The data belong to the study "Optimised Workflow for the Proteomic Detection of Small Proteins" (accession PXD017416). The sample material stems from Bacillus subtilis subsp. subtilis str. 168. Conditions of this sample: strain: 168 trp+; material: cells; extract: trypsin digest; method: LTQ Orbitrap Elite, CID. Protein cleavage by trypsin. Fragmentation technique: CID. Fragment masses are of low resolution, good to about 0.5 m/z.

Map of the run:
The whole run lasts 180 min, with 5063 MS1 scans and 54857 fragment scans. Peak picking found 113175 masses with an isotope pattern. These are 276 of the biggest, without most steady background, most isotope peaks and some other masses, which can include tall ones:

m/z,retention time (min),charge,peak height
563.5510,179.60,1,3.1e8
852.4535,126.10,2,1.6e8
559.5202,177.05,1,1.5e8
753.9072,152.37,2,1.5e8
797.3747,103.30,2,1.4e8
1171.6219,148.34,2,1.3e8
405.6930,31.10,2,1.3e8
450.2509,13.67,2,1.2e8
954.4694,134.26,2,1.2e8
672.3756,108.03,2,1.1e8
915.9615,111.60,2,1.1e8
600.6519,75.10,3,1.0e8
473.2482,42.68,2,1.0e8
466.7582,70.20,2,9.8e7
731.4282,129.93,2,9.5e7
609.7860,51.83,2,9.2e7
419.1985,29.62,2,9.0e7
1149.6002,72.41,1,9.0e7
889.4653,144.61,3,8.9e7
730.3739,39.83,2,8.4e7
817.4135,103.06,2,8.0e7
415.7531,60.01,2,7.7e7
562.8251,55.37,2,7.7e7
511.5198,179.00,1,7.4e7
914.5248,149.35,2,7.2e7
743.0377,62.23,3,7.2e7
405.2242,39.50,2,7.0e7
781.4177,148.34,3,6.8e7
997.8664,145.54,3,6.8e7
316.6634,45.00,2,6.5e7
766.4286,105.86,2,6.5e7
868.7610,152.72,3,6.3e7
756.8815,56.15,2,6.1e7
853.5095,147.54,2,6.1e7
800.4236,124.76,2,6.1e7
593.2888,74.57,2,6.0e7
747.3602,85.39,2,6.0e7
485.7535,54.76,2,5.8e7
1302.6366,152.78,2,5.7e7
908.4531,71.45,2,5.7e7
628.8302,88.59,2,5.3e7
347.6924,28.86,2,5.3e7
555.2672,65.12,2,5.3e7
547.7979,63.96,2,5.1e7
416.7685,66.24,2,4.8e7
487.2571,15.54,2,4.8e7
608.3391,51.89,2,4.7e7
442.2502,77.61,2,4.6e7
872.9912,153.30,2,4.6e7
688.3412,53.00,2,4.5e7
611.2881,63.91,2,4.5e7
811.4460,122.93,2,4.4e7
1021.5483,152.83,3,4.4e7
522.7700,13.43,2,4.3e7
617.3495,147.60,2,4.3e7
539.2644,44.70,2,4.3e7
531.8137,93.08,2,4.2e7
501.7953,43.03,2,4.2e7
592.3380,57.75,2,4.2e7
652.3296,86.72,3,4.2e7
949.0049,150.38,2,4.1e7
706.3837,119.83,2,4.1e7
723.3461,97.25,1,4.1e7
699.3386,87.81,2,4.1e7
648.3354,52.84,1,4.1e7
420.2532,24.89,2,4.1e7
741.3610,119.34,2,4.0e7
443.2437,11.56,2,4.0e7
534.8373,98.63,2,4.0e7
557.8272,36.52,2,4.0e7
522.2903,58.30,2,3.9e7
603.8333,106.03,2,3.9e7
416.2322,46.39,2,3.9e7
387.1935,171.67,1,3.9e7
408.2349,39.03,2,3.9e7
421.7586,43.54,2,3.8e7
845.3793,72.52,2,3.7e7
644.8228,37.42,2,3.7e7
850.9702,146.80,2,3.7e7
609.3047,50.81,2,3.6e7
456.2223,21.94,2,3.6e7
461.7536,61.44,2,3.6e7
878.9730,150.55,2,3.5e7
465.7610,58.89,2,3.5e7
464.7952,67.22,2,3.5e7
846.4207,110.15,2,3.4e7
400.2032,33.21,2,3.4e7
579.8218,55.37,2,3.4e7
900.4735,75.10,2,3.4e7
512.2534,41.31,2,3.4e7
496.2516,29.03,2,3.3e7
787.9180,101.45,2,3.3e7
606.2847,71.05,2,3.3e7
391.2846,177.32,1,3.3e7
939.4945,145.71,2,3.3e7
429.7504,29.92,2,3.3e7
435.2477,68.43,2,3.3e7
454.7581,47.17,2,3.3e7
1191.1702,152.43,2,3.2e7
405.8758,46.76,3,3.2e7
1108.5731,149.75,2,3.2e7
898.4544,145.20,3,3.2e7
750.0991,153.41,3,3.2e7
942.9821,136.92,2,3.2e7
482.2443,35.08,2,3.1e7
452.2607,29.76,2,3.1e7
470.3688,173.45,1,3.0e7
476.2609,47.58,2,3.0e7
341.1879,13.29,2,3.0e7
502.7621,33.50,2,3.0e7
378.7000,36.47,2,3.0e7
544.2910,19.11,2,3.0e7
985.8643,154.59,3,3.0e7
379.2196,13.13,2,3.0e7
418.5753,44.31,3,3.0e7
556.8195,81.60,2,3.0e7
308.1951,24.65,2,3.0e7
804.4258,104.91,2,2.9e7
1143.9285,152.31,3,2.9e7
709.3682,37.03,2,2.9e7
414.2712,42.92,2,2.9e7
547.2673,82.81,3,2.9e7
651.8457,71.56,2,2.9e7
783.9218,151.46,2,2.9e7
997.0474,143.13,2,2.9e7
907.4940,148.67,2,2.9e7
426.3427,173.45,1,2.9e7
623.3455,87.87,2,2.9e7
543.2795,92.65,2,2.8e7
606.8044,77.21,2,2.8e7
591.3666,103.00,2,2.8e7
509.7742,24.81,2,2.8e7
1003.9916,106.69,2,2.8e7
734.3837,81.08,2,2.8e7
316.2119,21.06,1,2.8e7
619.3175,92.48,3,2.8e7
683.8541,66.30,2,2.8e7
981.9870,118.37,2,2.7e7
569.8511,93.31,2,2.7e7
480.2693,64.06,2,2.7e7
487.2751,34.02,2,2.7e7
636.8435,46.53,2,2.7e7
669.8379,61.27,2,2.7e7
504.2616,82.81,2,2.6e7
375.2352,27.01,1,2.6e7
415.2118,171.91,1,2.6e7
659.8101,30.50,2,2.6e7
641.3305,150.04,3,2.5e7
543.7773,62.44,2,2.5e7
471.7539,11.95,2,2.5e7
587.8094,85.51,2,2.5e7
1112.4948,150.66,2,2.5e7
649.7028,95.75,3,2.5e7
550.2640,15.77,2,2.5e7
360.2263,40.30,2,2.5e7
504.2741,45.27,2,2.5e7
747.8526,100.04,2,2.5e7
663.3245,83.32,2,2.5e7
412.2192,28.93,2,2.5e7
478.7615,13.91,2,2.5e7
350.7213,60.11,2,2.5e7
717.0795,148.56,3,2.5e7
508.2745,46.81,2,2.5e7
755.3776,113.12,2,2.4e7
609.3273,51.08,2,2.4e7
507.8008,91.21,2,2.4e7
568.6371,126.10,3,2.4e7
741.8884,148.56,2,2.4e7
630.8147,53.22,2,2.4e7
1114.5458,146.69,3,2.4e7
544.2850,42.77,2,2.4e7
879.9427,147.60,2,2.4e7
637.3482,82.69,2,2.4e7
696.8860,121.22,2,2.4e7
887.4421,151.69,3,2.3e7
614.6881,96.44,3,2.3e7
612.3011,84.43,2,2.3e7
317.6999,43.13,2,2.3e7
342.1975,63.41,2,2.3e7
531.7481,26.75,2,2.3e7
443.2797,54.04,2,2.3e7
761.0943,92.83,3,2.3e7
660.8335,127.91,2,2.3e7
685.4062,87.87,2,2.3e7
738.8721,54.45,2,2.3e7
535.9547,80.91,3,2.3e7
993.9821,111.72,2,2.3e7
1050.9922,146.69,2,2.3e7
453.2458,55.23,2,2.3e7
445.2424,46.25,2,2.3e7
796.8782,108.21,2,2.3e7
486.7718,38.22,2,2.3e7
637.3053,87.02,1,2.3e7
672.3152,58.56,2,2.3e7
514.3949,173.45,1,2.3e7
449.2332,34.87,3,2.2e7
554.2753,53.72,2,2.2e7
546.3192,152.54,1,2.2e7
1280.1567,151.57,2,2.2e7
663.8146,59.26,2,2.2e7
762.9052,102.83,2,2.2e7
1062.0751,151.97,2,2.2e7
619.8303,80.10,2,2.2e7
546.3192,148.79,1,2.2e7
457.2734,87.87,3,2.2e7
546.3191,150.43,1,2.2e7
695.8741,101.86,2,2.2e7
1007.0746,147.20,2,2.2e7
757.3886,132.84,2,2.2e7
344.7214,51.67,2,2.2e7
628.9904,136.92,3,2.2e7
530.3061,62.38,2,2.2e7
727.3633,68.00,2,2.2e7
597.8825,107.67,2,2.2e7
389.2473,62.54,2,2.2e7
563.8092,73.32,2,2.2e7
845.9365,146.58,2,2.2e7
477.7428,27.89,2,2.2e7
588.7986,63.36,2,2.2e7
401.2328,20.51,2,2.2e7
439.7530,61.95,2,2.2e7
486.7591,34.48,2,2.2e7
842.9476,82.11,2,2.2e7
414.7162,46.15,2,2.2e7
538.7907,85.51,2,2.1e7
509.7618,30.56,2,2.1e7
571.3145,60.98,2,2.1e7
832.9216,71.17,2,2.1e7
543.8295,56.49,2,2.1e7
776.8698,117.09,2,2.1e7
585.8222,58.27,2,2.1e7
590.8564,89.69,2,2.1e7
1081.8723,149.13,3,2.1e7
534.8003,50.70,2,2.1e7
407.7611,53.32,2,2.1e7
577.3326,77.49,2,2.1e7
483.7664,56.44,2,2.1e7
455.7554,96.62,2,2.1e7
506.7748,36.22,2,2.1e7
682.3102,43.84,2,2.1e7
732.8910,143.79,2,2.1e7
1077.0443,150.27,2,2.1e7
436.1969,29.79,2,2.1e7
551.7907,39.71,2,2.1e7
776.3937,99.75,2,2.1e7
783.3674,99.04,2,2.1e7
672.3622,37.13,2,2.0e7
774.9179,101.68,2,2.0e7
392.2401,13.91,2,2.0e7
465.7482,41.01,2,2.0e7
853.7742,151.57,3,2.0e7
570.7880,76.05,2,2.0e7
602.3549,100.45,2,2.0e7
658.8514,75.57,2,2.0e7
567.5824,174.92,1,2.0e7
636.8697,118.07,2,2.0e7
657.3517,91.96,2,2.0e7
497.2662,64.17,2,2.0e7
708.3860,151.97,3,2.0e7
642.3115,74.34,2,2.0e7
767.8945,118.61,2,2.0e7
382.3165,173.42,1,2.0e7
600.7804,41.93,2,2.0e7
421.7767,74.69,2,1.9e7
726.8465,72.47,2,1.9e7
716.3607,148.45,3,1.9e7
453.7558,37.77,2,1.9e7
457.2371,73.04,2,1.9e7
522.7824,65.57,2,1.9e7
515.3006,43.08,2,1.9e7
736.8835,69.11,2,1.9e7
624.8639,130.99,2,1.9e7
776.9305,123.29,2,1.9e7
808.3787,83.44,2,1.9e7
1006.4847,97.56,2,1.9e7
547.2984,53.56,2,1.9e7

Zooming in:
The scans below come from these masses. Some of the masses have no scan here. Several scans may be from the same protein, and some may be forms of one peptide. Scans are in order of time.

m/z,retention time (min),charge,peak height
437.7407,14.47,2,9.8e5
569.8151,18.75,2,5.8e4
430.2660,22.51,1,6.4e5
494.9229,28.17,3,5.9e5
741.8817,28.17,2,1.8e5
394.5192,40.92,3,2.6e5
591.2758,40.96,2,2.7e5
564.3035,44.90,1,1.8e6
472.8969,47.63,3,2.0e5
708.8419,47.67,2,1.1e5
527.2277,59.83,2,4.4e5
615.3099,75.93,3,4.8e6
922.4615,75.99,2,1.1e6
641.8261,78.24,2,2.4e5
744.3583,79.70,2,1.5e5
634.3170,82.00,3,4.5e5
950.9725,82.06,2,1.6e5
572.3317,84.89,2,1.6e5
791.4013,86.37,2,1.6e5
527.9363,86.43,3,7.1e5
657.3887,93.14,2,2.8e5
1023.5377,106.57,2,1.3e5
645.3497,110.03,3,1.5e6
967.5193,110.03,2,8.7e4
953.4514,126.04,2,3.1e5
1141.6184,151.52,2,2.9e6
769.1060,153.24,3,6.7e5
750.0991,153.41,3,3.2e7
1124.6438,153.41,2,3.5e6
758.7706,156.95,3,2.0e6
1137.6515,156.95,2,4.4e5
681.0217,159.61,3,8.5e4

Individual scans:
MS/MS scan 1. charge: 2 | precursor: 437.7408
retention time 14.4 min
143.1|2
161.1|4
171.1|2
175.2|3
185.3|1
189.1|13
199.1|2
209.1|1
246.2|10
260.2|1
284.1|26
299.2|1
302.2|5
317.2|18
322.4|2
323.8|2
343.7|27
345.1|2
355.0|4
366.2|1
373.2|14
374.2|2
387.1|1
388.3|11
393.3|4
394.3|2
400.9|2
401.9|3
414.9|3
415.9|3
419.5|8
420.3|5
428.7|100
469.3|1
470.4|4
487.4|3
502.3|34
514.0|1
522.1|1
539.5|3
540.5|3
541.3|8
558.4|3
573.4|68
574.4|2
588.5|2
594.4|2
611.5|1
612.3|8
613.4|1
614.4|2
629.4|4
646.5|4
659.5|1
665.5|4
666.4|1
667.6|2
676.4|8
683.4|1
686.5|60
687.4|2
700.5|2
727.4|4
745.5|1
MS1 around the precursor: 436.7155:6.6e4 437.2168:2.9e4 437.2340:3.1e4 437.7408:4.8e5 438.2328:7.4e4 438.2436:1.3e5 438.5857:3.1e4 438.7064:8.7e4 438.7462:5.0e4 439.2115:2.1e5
Labelled peaks: 175.2 -> y1 +R | 246.2 -> y2 +A | 317.2 -> y3 +A | 388.3 -> y4 +A | 502.3 -> y5 +N | 573.4 -> y6 +A | 686.5 -> y7 +I | 343.7 -> y7++ | 189.1 -> b2 +ST | 302.2 -> b3 +I | 373.2 -> b4 +A | 487.4 -> b5 +N | 558.4 -> b6 +A | 629.4 -> b7 +A | 700.5 -> b8 +A | 171.1 -> b2-H2O | 284.1 -> b3-H2O | 470.4 -> b5-NH3 | 541.3 -> b6-NH3 | 612.3 -> b7-NH3 | 161.1 -> a2 | 428.7 -> precursor-H2O++ | 374.2 -> b4 isotope | 574.4 -> y6 isotope | 613.4 -> b7-NH3 isotope | 687.4 -> y7 isotope
Peptide: STIANAAAR (prob. 99%)

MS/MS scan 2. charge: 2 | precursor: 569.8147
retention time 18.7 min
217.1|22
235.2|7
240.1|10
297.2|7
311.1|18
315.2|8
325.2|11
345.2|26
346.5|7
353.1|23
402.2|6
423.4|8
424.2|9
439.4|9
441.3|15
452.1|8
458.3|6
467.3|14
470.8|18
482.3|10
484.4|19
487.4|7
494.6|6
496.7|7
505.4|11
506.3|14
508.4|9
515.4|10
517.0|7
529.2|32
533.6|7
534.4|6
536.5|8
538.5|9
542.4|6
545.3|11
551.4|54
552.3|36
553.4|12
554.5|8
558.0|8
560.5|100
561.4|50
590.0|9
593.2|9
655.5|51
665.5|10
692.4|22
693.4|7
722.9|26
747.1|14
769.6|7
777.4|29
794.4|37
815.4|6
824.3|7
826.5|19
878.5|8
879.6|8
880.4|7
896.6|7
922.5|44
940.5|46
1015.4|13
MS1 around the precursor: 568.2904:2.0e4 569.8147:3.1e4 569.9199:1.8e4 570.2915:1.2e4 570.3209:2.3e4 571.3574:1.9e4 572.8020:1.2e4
Labelled peaks: 217.1 -> y2 +PT | 345.2 -> y3 +K | 655.5 -> y6 +PNV | 826.5 -> y8 +GN | 940.5 -> y9 +N | 470.8 -> y9++ | 484.4 -> b5 | 794.4 -> b8 +PNV | 922.5 -> b9 +K | 353.1 -> b4-NH3 | 467.3 -> b5-NH3 | 777.4 -> b8-NH3 | 560.5 -> precursor-H2O++
Peptide: VVNGNPNVKPT (prob. 99%)

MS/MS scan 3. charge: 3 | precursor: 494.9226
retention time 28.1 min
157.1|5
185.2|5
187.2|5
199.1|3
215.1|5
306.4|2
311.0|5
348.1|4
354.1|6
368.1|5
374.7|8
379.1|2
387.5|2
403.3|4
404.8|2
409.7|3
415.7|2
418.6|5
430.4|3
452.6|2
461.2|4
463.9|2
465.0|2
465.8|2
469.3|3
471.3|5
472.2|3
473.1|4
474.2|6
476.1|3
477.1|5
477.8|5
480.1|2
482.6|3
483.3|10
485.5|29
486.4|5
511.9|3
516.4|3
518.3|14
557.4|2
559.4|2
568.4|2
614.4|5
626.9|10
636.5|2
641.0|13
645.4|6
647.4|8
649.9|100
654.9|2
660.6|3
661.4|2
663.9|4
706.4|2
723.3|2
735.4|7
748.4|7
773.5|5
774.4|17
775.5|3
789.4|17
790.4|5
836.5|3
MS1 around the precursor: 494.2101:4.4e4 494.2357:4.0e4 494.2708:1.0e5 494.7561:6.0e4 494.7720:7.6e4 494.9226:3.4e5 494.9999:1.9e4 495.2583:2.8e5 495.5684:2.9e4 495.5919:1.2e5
Labelled peaks: 348.1 -> y3 +NSK | 461.2 -> y4 +I | 518.3 -> y5 +G | 647.4 -> y6 +E | 748.4 -> y7 +T | 649.9 -> y12++ | 185.2 -> b2 +AI | 636.5 -> b6 | 735.4 -> b7 +V | 836.5 -> b8 +T | 483.3 -> b9++ +E | 641.0 -> y12-H2O++ | 157.1 -> a2
Peptide: AIANHEVTEGINSK (prob. 99%)

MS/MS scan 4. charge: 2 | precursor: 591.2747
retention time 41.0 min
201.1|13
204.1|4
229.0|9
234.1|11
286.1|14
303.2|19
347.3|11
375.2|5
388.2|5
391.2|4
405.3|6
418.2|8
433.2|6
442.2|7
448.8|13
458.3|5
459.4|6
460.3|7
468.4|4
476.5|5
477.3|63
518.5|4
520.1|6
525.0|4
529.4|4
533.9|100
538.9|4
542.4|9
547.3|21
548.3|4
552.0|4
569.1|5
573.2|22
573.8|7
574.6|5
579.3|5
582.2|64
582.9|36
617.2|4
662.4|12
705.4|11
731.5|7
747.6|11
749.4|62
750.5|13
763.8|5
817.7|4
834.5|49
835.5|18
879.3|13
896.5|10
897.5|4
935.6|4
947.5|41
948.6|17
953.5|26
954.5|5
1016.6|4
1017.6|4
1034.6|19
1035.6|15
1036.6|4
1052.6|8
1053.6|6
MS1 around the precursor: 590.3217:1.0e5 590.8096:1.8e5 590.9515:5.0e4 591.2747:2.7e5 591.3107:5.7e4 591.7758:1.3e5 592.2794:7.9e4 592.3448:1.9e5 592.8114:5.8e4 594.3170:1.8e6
Labelled peaks: 303.2 -> y2 +RK | 418.2 -> y3 +D | 547.3 -> y4 +E | 662.4 -> y5 +D | 749.4 -> y6 +S | 375.2 -> y6++ | 896.5 -> y7 +F | 448.8 -> y7++ | 953.5 -> y8 +G | 477.3 -> y8++ | 533.9 -> y9++ +L | 229.0 -> b2 +DL | 286.1 -> b3 +G | 433.2 -> b4 +F | 520.1 -> b5 +S | 879.3 -> b8 +DED | 617.2 -> b6-H2O | 201.1 -> a2 | 405.3 -> a4 | 582.2 -> precursor-H2O++ | 548.3 -> y4 isotope | 750.5 -> y6 isotope | 897.5 -> y7 isotope | 954.5 -> y8 isotope
Peptide: DLGFSDEDRK (prob. 99%)

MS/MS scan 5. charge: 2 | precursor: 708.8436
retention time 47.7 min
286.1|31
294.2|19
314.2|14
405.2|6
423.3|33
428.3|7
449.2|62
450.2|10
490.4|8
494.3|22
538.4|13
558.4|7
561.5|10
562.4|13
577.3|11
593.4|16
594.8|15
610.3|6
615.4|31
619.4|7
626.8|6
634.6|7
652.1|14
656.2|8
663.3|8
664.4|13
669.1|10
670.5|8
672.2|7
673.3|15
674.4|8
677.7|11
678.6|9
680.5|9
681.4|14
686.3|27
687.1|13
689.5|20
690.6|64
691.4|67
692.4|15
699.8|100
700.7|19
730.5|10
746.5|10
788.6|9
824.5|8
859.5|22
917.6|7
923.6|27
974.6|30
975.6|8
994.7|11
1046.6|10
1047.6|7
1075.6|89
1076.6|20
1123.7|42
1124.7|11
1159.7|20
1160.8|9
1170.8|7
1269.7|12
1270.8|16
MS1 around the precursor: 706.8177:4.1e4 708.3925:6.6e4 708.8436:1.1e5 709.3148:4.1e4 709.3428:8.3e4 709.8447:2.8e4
Labelled peaks: 294.2 -> y2 +FK | 423.3 -> y3 +E | 494.3 -> y4 +A | 593.4 -> y5 +V | 730.5 -> y6 +H | 859.5 -> y7 +E | 974.6 -> y8 +D | 1075.6 -> y9 +T | 538.4 -> y9++ | 594.8 -> y10++ +I | 652.1 -> y11++ +N | 680.5 -> y12++ +G | 558.4 -> b6 | 824.5 -> b8 +EH | 923.6 -> b9 +V | 1123.7 -> b11 +AE | 562.4 -> b11++ | 405.2 -> y3-H2O | 1170.8 -> y10-H2O | 626.8 -> b12-H2O++ | 314.2 -> a4 | 699.8 -> precursor-H2O++ | 975.6 -> y8 isotope | 1076.6 -> y9 isotope | 1124.7 -> b11 isotope
Peptide: GGNITDEHVAEFK (prob. 99%)

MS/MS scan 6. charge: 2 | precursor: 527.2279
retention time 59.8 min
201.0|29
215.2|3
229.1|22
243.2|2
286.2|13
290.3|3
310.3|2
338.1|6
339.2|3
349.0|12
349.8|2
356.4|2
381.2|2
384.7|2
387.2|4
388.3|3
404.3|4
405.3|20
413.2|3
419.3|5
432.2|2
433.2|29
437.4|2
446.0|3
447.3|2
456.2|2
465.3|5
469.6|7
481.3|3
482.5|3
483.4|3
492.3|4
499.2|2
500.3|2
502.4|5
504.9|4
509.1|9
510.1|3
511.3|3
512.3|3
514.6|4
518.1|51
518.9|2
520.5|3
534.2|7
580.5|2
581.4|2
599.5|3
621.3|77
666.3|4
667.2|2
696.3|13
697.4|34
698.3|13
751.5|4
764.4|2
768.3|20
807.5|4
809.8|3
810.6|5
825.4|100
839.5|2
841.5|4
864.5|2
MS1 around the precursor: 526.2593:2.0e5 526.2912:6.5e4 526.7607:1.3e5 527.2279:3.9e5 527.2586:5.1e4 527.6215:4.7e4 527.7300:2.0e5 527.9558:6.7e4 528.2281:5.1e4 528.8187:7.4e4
Compared with scan 4, this peptide measures about 128.09 Da lighter. Shared peaks include scan 4's b2, b3 and b4. Shifted by that mass: that scan's y3 to 290.3 (y2 here), y4 to 419.3 (y3 here), y5 to 534.2 (y4 here), y6 to 621.3 (y5 here), y7 to 768.3 (y6 here).
Labelled peaks: 290.3 -> y2 +DR | 419.3 -> y3 +E | 534.2 -> y4 +D | 621.3 -> y5 +S | 768.3 -> y6 +F | 384.7 -> y6++ | 825.4 -> y7 +G | 413.2 -> y7++ | 229.1 -> b2 +DL | 286.2 -> b3 +G | 433.2 -> b4 +F | 764.4 -> b7 +SDE | 201.0 -> a2 | 518.1 -> precursor-H2O++
Peptide: DLGFSDEDR (prob. 99%)

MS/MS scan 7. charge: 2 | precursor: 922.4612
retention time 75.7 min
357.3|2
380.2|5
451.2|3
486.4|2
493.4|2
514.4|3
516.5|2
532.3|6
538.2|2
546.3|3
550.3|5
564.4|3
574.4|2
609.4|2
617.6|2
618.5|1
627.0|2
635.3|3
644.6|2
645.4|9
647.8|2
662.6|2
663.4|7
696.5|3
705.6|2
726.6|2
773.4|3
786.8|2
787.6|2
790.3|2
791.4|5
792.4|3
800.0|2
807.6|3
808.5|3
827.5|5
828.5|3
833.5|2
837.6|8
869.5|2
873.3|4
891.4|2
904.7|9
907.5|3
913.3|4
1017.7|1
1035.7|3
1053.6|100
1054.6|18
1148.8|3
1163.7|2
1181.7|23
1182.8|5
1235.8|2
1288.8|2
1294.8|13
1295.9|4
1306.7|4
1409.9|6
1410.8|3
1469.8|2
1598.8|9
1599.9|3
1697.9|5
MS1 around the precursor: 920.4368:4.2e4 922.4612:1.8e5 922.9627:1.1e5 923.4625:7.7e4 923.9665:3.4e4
Labelled peaks: 609.4 -> y5 | 827.5 -> y7 +MS | 1053.6 -> y9 +PE | 1181.7 -> y10 +K | 1294.8 -> y11 +L | 1409.9 -> y12 +D | 705.6 -> y12++ | 837.6 -> y14++ +TY | 550.3 -> b5 | 663.4 -> b6 +L | 1148.8 -> b10 | 1306.7 -> b12 +SA | 1469.8 -> b13 +Y | 1598.8 -> b14 +E | 1697.9 -> b15 +V | 357.3 -> y3-H2O | 1035.7 -> y9-H2O | 1163.7 -> y10-H2O | 532.3 -> b5-H2O | 645.4 -> b6-H2O | 773.4 -> b7-H2O | 1054.6 -> y9 isotope | 1182.8 -> y10 isotope | 1295.9 -> y11 isotope | 1410.8 -> y12 isotope | 1599.9 -> b14 isotope
Peptide: VATYDLKPEMSAYEVK (prob. 99%)

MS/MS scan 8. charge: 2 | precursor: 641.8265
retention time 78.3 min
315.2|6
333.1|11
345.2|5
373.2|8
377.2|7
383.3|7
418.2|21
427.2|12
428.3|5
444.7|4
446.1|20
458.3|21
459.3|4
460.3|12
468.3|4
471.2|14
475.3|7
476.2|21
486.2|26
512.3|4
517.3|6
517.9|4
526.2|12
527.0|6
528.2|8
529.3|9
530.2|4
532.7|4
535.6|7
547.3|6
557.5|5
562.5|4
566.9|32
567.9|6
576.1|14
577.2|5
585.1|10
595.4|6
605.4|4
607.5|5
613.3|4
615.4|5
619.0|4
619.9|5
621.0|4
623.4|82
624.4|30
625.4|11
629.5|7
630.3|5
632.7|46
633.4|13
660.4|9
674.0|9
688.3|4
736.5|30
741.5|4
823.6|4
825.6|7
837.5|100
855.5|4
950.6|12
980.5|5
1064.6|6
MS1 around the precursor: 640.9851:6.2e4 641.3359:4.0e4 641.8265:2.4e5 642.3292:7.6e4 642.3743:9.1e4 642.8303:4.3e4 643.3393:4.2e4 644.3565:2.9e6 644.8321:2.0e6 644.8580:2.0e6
Labelled peaks: 345.2 -> y3 +VAR | 460.3 -> y4 +D | 623.4 -> y5 +Y | 736.5 -> y6 +I | 837.5 -> y7 +T | 950.6 -> y8 +I | 1064.6 -> y9 +N | 333.1 -> b3 +MSN | 446.1 -> b4 +I | 547.3 -> b5 +T | 660.4 -> b6 +I | 605.4 -> y5-H2O | 315.2 -> b3-H2O | 529.3 -> b5-H2O | 418.2 -> a4 | 632.7 -> precursor-H2O++ | 624.4 -> y5 isotope
Peptide: MSNITIYDVAR (prob. 99%)

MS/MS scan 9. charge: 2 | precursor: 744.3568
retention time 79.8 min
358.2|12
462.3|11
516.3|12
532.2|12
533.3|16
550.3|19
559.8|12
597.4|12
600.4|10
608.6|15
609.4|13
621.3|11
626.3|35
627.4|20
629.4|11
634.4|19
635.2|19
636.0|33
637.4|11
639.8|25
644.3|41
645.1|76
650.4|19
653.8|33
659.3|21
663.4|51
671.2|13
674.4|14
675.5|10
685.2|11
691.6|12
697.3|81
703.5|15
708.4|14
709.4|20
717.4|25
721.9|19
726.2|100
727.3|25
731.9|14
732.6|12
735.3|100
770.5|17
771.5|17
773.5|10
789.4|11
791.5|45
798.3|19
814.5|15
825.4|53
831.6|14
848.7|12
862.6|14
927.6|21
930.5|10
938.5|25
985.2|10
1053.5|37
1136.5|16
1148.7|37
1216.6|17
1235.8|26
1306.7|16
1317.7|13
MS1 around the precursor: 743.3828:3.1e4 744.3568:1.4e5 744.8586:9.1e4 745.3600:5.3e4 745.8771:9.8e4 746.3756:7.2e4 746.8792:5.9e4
Against scan 7, this peptide measures about 356.21 Da lighter. Shared peaks include that scan's b5, b6, b10 and b12. Shifted by that mass, divided by the ion's charge: scan 7's y9 to 697.3 (y6 here), y10 to 825.4 (y7 here), y11 to 938.5 (y8 here), y12 to 1053.5 (y9 here), y14++ to 659.3 (y11++ here).
Labelled peaks: 697.3 -> y6 | 825.4 -> y7 +K | 938.5 -> y8 +L | 1053.5 -> y9 +D | 1216.6 -> y10 +Y | 1317.7 -> y11 +T | 659.3 -> y11++ | 550.3 -> b5 | 663.4 -> b6 +L | 791.5 -> b7 +K | 1148.7 -> b10 +PEM | 1306.7 -> b12 +SA | 653.8 -> b12++ | 773.5 -> b7-H2O | 735.3 -> precursor-H2O++
Peptide: VATYDLKPEMSAY (prob. 99%)

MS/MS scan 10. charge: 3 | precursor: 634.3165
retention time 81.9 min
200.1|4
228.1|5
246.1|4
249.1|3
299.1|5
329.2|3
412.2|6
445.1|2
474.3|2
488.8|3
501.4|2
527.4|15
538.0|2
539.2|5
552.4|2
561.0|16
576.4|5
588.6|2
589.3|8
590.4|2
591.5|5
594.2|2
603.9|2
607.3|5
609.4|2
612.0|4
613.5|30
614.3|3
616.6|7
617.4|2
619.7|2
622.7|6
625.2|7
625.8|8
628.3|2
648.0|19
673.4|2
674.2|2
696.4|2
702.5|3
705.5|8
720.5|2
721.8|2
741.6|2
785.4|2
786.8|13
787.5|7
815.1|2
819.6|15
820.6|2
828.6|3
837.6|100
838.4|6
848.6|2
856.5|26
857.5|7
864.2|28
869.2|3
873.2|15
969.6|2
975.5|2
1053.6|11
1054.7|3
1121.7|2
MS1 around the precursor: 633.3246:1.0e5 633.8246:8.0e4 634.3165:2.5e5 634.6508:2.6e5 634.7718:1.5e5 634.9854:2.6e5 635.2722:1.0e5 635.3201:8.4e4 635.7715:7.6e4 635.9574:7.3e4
Compared with scan 7, the neutral mass is about 57.02 Da heavier. The peaks in common include scan 7's y9, y12++ and y14++. Moved by the same mass: scan 7's b5 to 607.3.
Labelled peaks: 246.1 -> y2 +VK | 696.4 -> y6 | 1053.6 -> y9 +PEM | 527.4 -> y9++ | 648.0 -> y11++ +LK | 705.5 -> y12++ +D | 786.8 -> y13++ +Y | 837.6 -> y14++ +T | 873.2 -> y15++ +A | 228.1 -> b2 +(cam)-VA | 329.2 -> b3 +T | 607.3 -> b5 +YD | 864.2 -> y15-H2O++ | 589.3 -> b5-H2O | 702.5 -> b6-H2O | 819.6 -> b14-H2O++ | 200.1 -> a2 | 590.4 -> b5-H2O isotope | 1054.7 -> y9 isotope
Peptide: (cam)-VATYDLKPEMSAYEVK (prob. 85%)

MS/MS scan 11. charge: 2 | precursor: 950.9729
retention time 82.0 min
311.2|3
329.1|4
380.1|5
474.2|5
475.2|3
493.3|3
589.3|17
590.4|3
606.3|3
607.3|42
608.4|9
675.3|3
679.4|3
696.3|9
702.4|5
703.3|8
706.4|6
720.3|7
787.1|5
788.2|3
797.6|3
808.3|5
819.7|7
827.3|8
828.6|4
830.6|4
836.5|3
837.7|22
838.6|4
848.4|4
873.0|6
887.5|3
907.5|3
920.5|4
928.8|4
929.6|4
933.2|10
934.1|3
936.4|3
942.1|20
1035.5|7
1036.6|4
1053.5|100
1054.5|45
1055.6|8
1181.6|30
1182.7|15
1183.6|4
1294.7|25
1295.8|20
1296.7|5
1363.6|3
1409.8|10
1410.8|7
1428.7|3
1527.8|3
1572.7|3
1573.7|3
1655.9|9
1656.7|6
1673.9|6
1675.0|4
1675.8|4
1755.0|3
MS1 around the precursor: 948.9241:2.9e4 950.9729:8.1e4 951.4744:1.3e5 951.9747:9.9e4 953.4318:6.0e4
The same neutral mass as scan 10, at another charge and at about the same time. Recurring here: that scan's b3, b5, y6, y9, y13++, y14++ and y15++.
Labelled peaks: 696.3 -> y6 | 827.3 -> y7 +M | 1053.5 -> y9 +PE | 1181.6 -> y10 +K | 1294.7 -> y11 +L | 1409.8 -> y12 +D | 1572.7 -> y13 +Y | 787.1 -> y13++ | 1673.9 -> y14 +T | 837.7 -> y14++ | 873.0 -> y15++ +A | 329.1 -> b3 +(cam)-VAT | 607.3 -> b5 +YD | 720.3 -> b6 +L | 848.4 -> b7 +K | 1363.6 -> b12 | 1755.0 -> b15 +YEV | 679.4 -> y6-NH3 | 1035.5 -> y9-H2O | 311.2 -> b3-H2O | 474.2 -> b4-H2O | 589.3 -> b5-H2O | 702.4 -> b6-H2O | 830.6 -> b7-H2O | 1655.9 -> b14 or y14-H2O | 942.1 -> precursor-H2O++ | 590.4 -> b5-H2O isotope | 608.4 -> b5 isotope | 1036.6 -> y9-H2O isotope | 1054.5 -> y9 isotope | 1182.7 -> y10 isotope | 1295.8 -> y11 isotope | 1410.8 -> y12 isotope | 1573.7 -> y13 isotope | 1675.0 -> y14 isotope
Peptide: (cam)-VATYDLKPEMSAYEVK (prob. 80%)

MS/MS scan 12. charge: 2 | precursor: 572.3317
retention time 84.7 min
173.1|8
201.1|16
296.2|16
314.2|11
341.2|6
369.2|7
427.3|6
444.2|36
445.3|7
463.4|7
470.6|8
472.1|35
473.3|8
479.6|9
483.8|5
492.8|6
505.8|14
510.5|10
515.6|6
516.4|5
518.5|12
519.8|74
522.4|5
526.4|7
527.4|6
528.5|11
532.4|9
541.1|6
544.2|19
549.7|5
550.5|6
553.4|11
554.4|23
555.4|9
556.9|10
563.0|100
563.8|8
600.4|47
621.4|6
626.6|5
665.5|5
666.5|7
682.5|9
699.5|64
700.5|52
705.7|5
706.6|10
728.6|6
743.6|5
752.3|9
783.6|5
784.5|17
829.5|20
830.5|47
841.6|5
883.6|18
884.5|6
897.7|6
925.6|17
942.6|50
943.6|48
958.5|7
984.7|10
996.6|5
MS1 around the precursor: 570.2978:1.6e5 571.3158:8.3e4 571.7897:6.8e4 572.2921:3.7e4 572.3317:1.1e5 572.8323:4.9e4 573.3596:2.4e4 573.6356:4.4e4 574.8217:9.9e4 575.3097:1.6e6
Labelled peaks: 444.2 -> y4 | 600.4 -> y5 +R | 699.5 -> y6 +V | 830.5 -> y7 +M | 943.6 -> y8 +L | 201.1 -> b2 +LS | 314.2 -> b3 +L | 445.3 -> b4 +M | 925.6 -> b8 | 519.8 -> b9++ +L | 296.2 -> b3-H2O | 526.4 -> b5-H2O | 173.1 -> a2 | 682.5 -> b6-H2O or y6-NH3 | 563.0 -> precursor-H2O++
Peptide: LSLMVRPQLS (prob. 99%)

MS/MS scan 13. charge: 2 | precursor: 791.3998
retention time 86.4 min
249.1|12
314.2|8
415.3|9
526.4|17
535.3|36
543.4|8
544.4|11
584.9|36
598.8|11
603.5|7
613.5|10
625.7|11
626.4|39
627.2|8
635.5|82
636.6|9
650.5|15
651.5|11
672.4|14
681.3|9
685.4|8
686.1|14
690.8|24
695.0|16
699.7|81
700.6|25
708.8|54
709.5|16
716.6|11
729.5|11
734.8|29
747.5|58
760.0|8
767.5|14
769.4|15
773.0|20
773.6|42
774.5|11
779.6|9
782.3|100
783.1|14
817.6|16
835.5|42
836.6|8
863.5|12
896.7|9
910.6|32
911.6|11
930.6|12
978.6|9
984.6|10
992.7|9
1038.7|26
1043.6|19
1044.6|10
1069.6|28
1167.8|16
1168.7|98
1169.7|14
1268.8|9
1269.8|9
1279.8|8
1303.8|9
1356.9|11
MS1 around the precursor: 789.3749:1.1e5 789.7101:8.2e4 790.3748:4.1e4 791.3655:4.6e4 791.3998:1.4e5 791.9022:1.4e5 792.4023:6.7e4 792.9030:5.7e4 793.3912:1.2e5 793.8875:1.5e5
Labelled peaks: 650.5 -> y5 | 747.5 -> y6 +P | 910.6 -> y7 +Y | 1038.7 -> y8 +K | 1167.8 -> y9 +E | 1268.8 -> y10 +T | 699.7 -> y11++ +E | 314.2 -> b3 +IAE | 415.3 -> b4 +T | 544.4 -> b5 +E | 672.4 -> b6 +K | 835.5 -> b7 +Y | 1069.6 -> b9 +PH | 535.3 -> b9++ | 1168.7 -> b10 +V | 1269.8 -> b11 +T | 729.5 -> y6-H2O | 526.4 -> b5-H2O | 817.6 -> b7-H2O | 782.3 -> precursor-H2O++ | 836.6 -> b7 isotope | 911.6 -> y7 isotope | 1169.7 -> b10 isotope
Peptide: IAETEKYPHVTFF (prob. 99%)

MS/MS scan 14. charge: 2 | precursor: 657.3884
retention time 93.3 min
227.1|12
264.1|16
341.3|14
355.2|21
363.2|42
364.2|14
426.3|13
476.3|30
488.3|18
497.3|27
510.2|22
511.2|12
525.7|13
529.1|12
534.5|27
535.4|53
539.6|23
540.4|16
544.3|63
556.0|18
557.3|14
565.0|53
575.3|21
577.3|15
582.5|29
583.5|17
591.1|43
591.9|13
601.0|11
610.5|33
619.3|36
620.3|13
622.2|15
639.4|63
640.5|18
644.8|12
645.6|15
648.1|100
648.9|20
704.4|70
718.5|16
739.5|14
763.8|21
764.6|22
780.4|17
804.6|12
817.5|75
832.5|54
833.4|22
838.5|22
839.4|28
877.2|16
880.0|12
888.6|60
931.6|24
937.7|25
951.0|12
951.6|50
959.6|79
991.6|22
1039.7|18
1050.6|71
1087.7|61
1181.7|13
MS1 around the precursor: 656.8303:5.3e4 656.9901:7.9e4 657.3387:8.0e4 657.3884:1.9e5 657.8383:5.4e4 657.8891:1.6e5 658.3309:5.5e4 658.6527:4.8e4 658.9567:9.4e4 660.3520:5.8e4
Labelled peaks: 363.2 -> y3 +SEK | 476.3 -> y4 +I | 575.3 -> y5 +V | 704.4 -> y6 +E | 817.5 -> y7 +I | 888.6 -> y8 +A | 959.6 -> y9 +A | 1087.7 -> y10 +Q | 544.3 -> y10++ | 601.0 -> y11++ +L | 227.1 -> b2 +IL | 355.2 -> b3 +Q | 426.3 -> b4 +A | 497.3 -> b5 +A | 610.5 -> b6 +I | 739.5 -> b7 +E | 838.5 -> b8 +V | 951.6 -> b9 +I | 582.5 -> a6 | 648.1 -> precursor-H2O++ | 364.2 -> y3 isotope
Peptide: ILQAAIEVISEK (prob. 99%)

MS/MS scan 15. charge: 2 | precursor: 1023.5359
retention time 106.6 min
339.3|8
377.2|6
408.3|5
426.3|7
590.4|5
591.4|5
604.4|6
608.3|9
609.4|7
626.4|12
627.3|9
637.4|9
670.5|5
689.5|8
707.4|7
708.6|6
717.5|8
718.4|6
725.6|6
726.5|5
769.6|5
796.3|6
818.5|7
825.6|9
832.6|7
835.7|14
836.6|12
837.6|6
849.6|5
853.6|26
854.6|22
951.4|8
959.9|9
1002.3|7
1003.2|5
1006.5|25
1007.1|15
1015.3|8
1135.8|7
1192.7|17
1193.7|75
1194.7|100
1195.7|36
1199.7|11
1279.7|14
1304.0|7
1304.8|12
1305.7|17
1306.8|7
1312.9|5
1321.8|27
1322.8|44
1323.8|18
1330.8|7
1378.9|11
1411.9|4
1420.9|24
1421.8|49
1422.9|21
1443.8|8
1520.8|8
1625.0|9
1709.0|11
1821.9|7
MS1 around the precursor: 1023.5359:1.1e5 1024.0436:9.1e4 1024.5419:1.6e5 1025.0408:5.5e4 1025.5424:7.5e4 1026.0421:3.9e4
Labelled peaks: 377.2 -> y3 +AMR | 604.4 -> y6 +GAV | 717.5 -> y7 +I | 832.6 -> y8 +D | 1193.7 -> y11 +PTY | 1321.8 -> y12 +Q | 1420.9 -> y13 +V | 339.3 -> b3 +PQL | 426.3 -> b4 +S | 626.4 -> b6 +TV | 725.6 -> b7 +V | 853.6 -> b8 +Q | 1304.8 -> y12-NH3 | 408.3 -> b4-H2O | 608.3 -> b6-H2O | 707.4 -> b7-H2O | 835.7 -> b8-H2O | 1312.9 -> b12-NH3 | 825.6 -> a8
Peptide: PQLSTVVQPTYDIGAVAMR (prob. 99%)

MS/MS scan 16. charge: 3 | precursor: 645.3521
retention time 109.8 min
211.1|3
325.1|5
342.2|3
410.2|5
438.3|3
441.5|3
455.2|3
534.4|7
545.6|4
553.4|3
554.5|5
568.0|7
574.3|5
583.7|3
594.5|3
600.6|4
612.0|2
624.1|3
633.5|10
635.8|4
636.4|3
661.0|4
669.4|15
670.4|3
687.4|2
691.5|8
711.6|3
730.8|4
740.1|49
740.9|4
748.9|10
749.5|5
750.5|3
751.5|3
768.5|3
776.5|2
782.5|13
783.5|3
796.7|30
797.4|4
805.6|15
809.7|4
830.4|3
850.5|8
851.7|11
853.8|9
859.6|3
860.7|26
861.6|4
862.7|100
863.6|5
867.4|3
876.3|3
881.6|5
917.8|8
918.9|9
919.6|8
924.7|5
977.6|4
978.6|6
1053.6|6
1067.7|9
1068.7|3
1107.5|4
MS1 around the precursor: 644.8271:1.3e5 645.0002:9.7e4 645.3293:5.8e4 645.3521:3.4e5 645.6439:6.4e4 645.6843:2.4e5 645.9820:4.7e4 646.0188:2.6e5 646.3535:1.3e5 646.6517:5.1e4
Labelled peaks: 669.4 -> y6 | 782.5 -> y7 +L | 881.6 -> y8 +V | 1067.7 -> y10 +GE | 534.4 -> y10++ | 691.5 -> y13++ +NTV | 748.9 -> y14++ +D | 805.6 -> y15++ +L | 862.7 -> y16++ +N | 918.9 -> y17++ +I | 211.1 -> b2 +PI | 438.3 -> b4 +NL | 553.4 -> b5 +D | 768.5 -> b7 +NT | 1053.6 -> b10 +VGE | 633.5 -> b12++ +VL | 809.7 -> b15++ +SQH | 740.1 -> y14-H2O++ | 796.7 -> y15-H2O++ | 853.8 -> y16-H2O++ or y16-NH3++ | 670.4 -> y6 isotope | 783.5 -> y7 isotope | 1068.7 -> y10 isotope
Peptide: PINLDNTVGEVLSQHGLK (prob. 99%)

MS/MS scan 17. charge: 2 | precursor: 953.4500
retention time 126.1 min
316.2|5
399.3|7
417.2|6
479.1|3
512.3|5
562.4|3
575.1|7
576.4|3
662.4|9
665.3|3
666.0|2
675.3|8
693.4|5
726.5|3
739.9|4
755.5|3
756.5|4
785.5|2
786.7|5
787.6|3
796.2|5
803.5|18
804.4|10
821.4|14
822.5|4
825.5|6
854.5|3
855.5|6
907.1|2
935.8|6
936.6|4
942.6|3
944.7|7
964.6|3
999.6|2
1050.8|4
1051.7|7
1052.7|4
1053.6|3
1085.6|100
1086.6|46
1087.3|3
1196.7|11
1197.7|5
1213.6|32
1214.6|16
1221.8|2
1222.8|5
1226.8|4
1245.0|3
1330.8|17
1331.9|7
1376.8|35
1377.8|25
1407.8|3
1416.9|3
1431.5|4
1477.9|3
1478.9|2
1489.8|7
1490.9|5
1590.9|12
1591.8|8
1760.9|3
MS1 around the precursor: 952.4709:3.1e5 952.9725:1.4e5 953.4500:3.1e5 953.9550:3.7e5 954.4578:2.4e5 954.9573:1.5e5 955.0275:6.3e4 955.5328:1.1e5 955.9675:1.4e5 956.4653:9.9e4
Labelled peaks: 662.4 -> y5 | 825.5 -> y6 +Y | 1085.6 -> y8 +PY | 1213.6 -> y9 +Q | 1376.8 -> y10 +Y | 1489.8 -> y11 +I | 1590.9 -> y12 +T | 796.2 -> y12++ | 316.2 -> b2 +WE | 417.2 -> b3 +T | 693.4 -> b5 +IY | 821.4 -> b6 +Q | 1196.7 -> y9-NH3 | 399.3 -> b3-H2O | 512.3 -> b4-H2O | 675.3 -> b5-H2O | 803.5 -> b6-H2O | 944.7 -> precursor-H2O++ | 822.5 -> b6 isotope | 1086.6 -> y8 isotope | 1197.7 -> y9-NH3 isotope | 1214.6 -> y9 isotope | 1377.8 -> y10 isotope | 1490.9 -> y11 isotope | 1591.8 -> y12 isotope
Peptide: WETIYQPYYSWLEK (prob. 90%)

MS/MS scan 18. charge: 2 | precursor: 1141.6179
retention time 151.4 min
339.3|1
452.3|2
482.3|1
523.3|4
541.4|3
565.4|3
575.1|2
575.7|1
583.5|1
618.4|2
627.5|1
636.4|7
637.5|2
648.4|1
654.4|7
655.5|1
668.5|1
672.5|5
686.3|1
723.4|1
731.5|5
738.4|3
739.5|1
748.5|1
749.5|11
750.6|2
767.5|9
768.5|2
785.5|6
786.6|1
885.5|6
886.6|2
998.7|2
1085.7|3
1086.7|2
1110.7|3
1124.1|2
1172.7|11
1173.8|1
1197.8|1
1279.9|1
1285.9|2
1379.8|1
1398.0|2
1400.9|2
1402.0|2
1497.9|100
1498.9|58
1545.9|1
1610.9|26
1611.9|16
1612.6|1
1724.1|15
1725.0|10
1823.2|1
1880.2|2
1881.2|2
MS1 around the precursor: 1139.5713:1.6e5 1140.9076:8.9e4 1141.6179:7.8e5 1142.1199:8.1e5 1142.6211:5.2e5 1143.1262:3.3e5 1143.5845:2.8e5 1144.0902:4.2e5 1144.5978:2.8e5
Labelled peaks: 738.4 -> y6 | 885.5 -> y7 +F | 998.7 -> y8 +I | 1085.7 -> y9 +S | 1172.7 -> y10 +S | 1497.9 -> y13 +PDI | 749.5 -> y13++ | 1610.9 -> y14 +I | 1724.1 -> y15 +I | 672.5 -> b7 | 785.5 -> b8 +I | 1110.7 -> b11 +PDI | 1197.8 -> b12 +S | 541.4 -> b6-H2O | 654.4 -> b7-H2O | 767.5 -> b8-H2O | 655.5 -> b7-H2O isotope | 739.5 -> y6 isotope | 768.5 -> b8-H2O isotope | 786.6 -> b8 isotope | 886.6 -> y7 isotope | 1086.7 -> y9 isotope | 1173.8 -> y10 isotope | 1498.9 -> y13 isotope | 1611.9 -> y14 isotope | 1725.0 -> y15 isotope
Peptide: TTTVGVIIPDISSIFYSELAR (prob. 99%)

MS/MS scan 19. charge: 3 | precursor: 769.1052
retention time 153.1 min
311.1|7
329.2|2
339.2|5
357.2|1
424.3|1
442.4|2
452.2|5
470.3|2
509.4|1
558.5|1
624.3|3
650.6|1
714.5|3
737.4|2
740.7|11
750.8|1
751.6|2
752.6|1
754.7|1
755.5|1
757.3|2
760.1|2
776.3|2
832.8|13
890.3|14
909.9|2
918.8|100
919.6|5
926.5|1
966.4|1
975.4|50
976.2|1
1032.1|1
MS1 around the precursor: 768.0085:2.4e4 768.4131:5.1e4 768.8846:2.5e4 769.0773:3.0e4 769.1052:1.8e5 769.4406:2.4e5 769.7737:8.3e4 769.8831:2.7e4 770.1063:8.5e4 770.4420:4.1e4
Labelled peaks: 714.5 -> y6 | 740.7 -> y13++ | 832.8 -> y15++ +LA | 890.3 -> y16++ +D | 918.8 -> y17++ +G | 975.4 -> y18++ +L | 470.3 -> b5 | 339.2 -> b4-H2O | 452.2 -> b5-H2O | 624.3 -> b7-H2O
Peptide: EGGILGDLAPTLLDLLGVE(cam)KPK (prob. 15%); else EGGILGDLAPTLLDLLGVEK(cam)PK (prob. 10%); else EGGILGDLAPTLLD(cam)LLGVEKPK (prob. 10%)

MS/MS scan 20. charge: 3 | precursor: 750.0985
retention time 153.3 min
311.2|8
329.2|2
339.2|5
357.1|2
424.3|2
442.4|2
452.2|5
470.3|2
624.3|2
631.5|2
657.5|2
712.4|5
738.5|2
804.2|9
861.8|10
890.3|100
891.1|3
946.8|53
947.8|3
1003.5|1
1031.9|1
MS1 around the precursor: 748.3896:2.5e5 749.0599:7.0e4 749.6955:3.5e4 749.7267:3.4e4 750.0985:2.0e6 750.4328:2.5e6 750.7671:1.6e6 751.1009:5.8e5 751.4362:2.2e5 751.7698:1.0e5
Labelled peaks: 657.5 -> y6 | 712.4 -> y13++ | 804.2 -> y15++ +LA | 861.8 -> y16++ +D | 890.3 -> y17++ +G | 946.8 -> y18++ +L | 357.1 -> b4 | 470.3 -> b5 +L | 339.2 -> b4-H2O | 452.2 -> b5-H2O
Peptide: EGGILGDLAPTLLDLLGVEKPK (prob. 90%)

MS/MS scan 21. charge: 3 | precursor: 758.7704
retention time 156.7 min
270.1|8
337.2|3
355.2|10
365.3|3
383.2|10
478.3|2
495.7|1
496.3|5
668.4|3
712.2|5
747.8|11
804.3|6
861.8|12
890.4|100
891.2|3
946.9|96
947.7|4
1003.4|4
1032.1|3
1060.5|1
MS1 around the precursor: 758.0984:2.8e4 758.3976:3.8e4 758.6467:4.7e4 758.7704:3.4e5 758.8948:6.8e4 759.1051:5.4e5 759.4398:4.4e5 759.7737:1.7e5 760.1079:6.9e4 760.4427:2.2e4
Labelled peaks: 712.2 -> y13++ | 747.8 -> y14++ +A | 804.3 -> y15++ +L | 861.8 -> y16++ +D | 890.4 -> y17++ +G | 946.9 -> y18++ +L | 1003.4 -> y19++ +I | 1032.1 -> y20++ +G | 270.1 -> b3 +(+26)-EGG | 383.2 -> b4 +I | 496.3 -> b5 +L | 668.4 -> b7 +GD | 365.3 -> b4-H2O | 478.3 -> b5-H2O | 355.2 -> y3-NH3 or a4
Peptide: (+26)-EGGILGDLAPTLLDLLGVEKPK (prob. 35%)

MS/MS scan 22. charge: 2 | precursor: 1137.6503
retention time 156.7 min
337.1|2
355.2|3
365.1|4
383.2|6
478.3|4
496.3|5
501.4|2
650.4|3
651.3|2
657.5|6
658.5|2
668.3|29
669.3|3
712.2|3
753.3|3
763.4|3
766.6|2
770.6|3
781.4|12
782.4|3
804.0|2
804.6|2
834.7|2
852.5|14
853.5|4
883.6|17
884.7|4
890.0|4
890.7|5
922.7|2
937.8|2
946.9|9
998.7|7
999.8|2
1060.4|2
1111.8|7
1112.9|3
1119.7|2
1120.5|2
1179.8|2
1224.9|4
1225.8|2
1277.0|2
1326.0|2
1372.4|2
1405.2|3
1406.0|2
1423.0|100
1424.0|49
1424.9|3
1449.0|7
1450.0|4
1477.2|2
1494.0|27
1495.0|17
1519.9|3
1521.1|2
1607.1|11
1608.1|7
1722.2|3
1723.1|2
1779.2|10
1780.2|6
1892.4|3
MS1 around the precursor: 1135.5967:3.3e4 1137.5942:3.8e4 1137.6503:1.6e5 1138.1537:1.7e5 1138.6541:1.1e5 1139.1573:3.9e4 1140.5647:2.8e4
Against scan 20, the neutral mass is about 26.01 Da heavier. Recurring here: that scan's y6, y13++, y17++ and y18++. Moved by the same mass: that scan's b4 to 383.2, b5 to 496.3.
Labelled peaks: 501.4 -> y4 | 657.5 -> y6 +GV | 770.6 -> y7 +L | 883.6 -> y8 +L | 998.7 -> y9 +D | 1111.8 -> y10 +L | 1224.9 -> y11 +L | 1423.0 -> y13 +PT | 712.2 -> y13++ | 1494.0 -> y14 +A | 1607.1 -> y15 +L | 1722.2 -> y16 +D | 1779.2 -> y17 +G | 890.0 -> y17++ | 946.9 -> y18++ +L | 383.2 -> b4 | 496.3 -> b5 +L | 668.3 -> b7 +GD | 781.4 -> b8 +L | 852.5 -> b9 +A | 937.8 -> y18-H2O++ | 478.3 -> b5-H2O | 650.4 -> b7-H2O | 763.4 -> b8-H2O | 834.7 -> b9-H2O | 658.5 -> y6 isotope | 669.3 -> b7 isotope | 782.4 -> b8 isotope | 853.5 -> b9 isotope | 884.7 -> y8 isotope | 999.8 -> y9 isotope | 1112.9 -> y10 isotope | 1225.8 -> y11 isotope | 1424.0 -> y13 isotope | 1495.0 -> y14 isotope | 1608.1 -> y15 isotope | 1723.1 -> y16 isotope | 1780.2 -> y17 isotope
Peptide: (+26)-EGGILGDLAPTLLDLLGVEKPK (prob. 85%)

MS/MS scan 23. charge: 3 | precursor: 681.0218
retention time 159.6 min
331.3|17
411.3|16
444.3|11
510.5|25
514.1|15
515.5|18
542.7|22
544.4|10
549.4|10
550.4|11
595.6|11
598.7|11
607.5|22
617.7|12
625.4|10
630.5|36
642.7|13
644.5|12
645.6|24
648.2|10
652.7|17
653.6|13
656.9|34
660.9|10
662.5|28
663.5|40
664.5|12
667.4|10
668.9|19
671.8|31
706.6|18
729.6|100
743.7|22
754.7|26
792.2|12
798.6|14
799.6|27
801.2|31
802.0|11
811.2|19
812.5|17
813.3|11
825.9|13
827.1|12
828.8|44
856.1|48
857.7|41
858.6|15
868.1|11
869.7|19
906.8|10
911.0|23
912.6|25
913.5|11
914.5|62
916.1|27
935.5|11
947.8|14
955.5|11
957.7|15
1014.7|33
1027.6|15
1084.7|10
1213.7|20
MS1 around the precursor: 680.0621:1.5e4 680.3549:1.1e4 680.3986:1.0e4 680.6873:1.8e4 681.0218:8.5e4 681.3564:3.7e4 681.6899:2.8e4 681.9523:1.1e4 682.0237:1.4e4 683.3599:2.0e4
Labelled peaks: 331.3 -> y3 +LAK | 444.3 -> y4 +I | 515.5 -> y5 +A | 630.5 -> y6 +D | 729.6 -> y7 +V | 828.8 -> y8 +V | 957.7 -> y9 +E | 1014.7 -> y10 +G | 644.5 -> y12++ +C(cam)L | 916.1 -> y17++ | 411.3 -> b4 | 510.5 -> b5 +V | 625.4 -> b6 +D | 914.5 -> b8 +EC(cam) | 1027.6 -> b9 +L | 1084.7 -> b10 +G | 1213.7 -> b11 +E | 656.9 -> b12++ +V | 706.6 -> b13++ +V | 799.6 -> b15++ +DA | 856.1 -> b16++ +I | 912.6 -> b17++ +L | 607.5 -> b6-H2O or b11++
Peptide: (+26)-AIEAVDEC(cam)LGEVVDAILAK (prob. 80%)

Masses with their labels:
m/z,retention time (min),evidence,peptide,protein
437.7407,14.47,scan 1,STIANAAAR,cysC
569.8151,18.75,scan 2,VVNGNPNVKPT,ccpA
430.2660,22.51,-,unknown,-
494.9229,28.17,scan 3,AIANHEVTEGINSK,yvdT
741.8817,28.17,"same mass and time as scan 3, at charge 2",AIANHEVTEGINSK,yvdT
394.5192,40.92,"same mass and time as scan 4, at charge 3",DLGFSDEDRK,cysC
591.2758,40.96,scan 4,DLGFSDEDRK,cysC
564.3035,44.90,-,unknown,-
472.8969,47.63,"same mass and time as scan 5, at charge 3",GGNITDEHVAEFK,ccpA
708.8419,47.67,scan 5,GGNITDEHVAEFK,ccpA
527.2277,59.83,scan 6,DLGFSDEDR,cysC
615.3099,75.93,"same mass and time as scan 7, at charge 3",VATYDLKPEMSAYEVK,gpmI
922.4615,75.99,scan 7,VATYDLKPEMSAYEVK,gpmI
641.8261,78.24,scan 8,MSNITIYDVAR,ccpA
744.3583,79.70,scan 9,VATYDLKPEMSAY,gpmI
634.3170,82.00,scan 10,(cam)-VATYDLKPEMSAYEVK,gpmI
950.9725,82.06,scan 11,(cam)-VATYDLKPEMSAYEVK (uncertain),"gpmI, if the peptide is right"
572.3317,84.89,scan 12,LSLMVRPQLS,ccpA
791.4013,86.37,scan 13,IAETEKYPHVTFF,gpmI
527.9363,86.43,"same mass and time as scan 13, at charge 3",IAETEKYPHVTFF,gpmI
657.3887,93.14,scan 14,ILQAAIEVISEK,yvdT
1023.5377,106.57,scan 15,PQLSTVVQPTYDIGAVAMR,ccpA
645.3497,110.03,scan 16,PINLDNTVGEVLSQHGLK,gpmI
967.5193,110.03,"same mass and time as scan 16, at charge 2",PINLDNTVGEVLSQHGLK,gpmI
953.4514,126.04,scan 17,WETIYQPYYSWLEK,yvdT
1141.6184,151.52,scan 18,TTTVGVIIPDISSIFYSELAR,ccpA
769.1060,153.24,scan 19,EGGILGDLAPTLLDLLGVE(cam)KPK (only a guess),"gpmI, if the peptide is right"
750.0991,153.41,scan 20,EGGILGDLAPTLLDLLGVEKPK,gpmI
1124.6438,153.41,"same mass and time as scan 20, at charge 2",EGGILGDLAPTLLDLLGVEKPK,gpmI
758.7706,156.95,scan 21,(+26)-EGGILGDLAPTLLDLLGVEKPK (only a guess),"gpmI, if the peptide is right"
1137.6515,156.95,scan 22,(+26)-EGGILGDLAPTLLDLLGVEKPK,gpmI
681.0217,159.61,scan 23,(+26)-AIEAVDEC(cam)LGEVVDAILAK (uncertain),"gpmI, if the peptide is right"

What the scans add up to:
- Scans 1, 4 and 6: 3 peptides of Probable adenylyl-sulfate kinase (cysC, O34577). These scans cover residues 40-48 and 72-81 of its 197 residues.
- Scans 2, 5, 8, 12, 15 and 18: 6 peptides of Catabolite control protein A (ccpA, P25144). These scans cover residues 1-11, 23-33, 61-81, 125-137 and 280-304 of its 334 residues.
- Scans 3, 14 and 17: 3 peptides of Uncharacterized HTH-type transcriptional regulator YvdT (yvdT, O07001). These scans cover residues 12-23, 118-131 and 136-149 of its 194 residues.
- Scans 7, 9, 10, 13, 16, 20 and 22: 5 peptides of 2,3-bisphosphoglycerate-independent phosphoglycerate mutase (gpmI, P39773). These scans cover residues 310-327, 331-343, 365-380 and 480-501 of its 511 residues. Scans 11, 19, 21 and 23 may belong here too.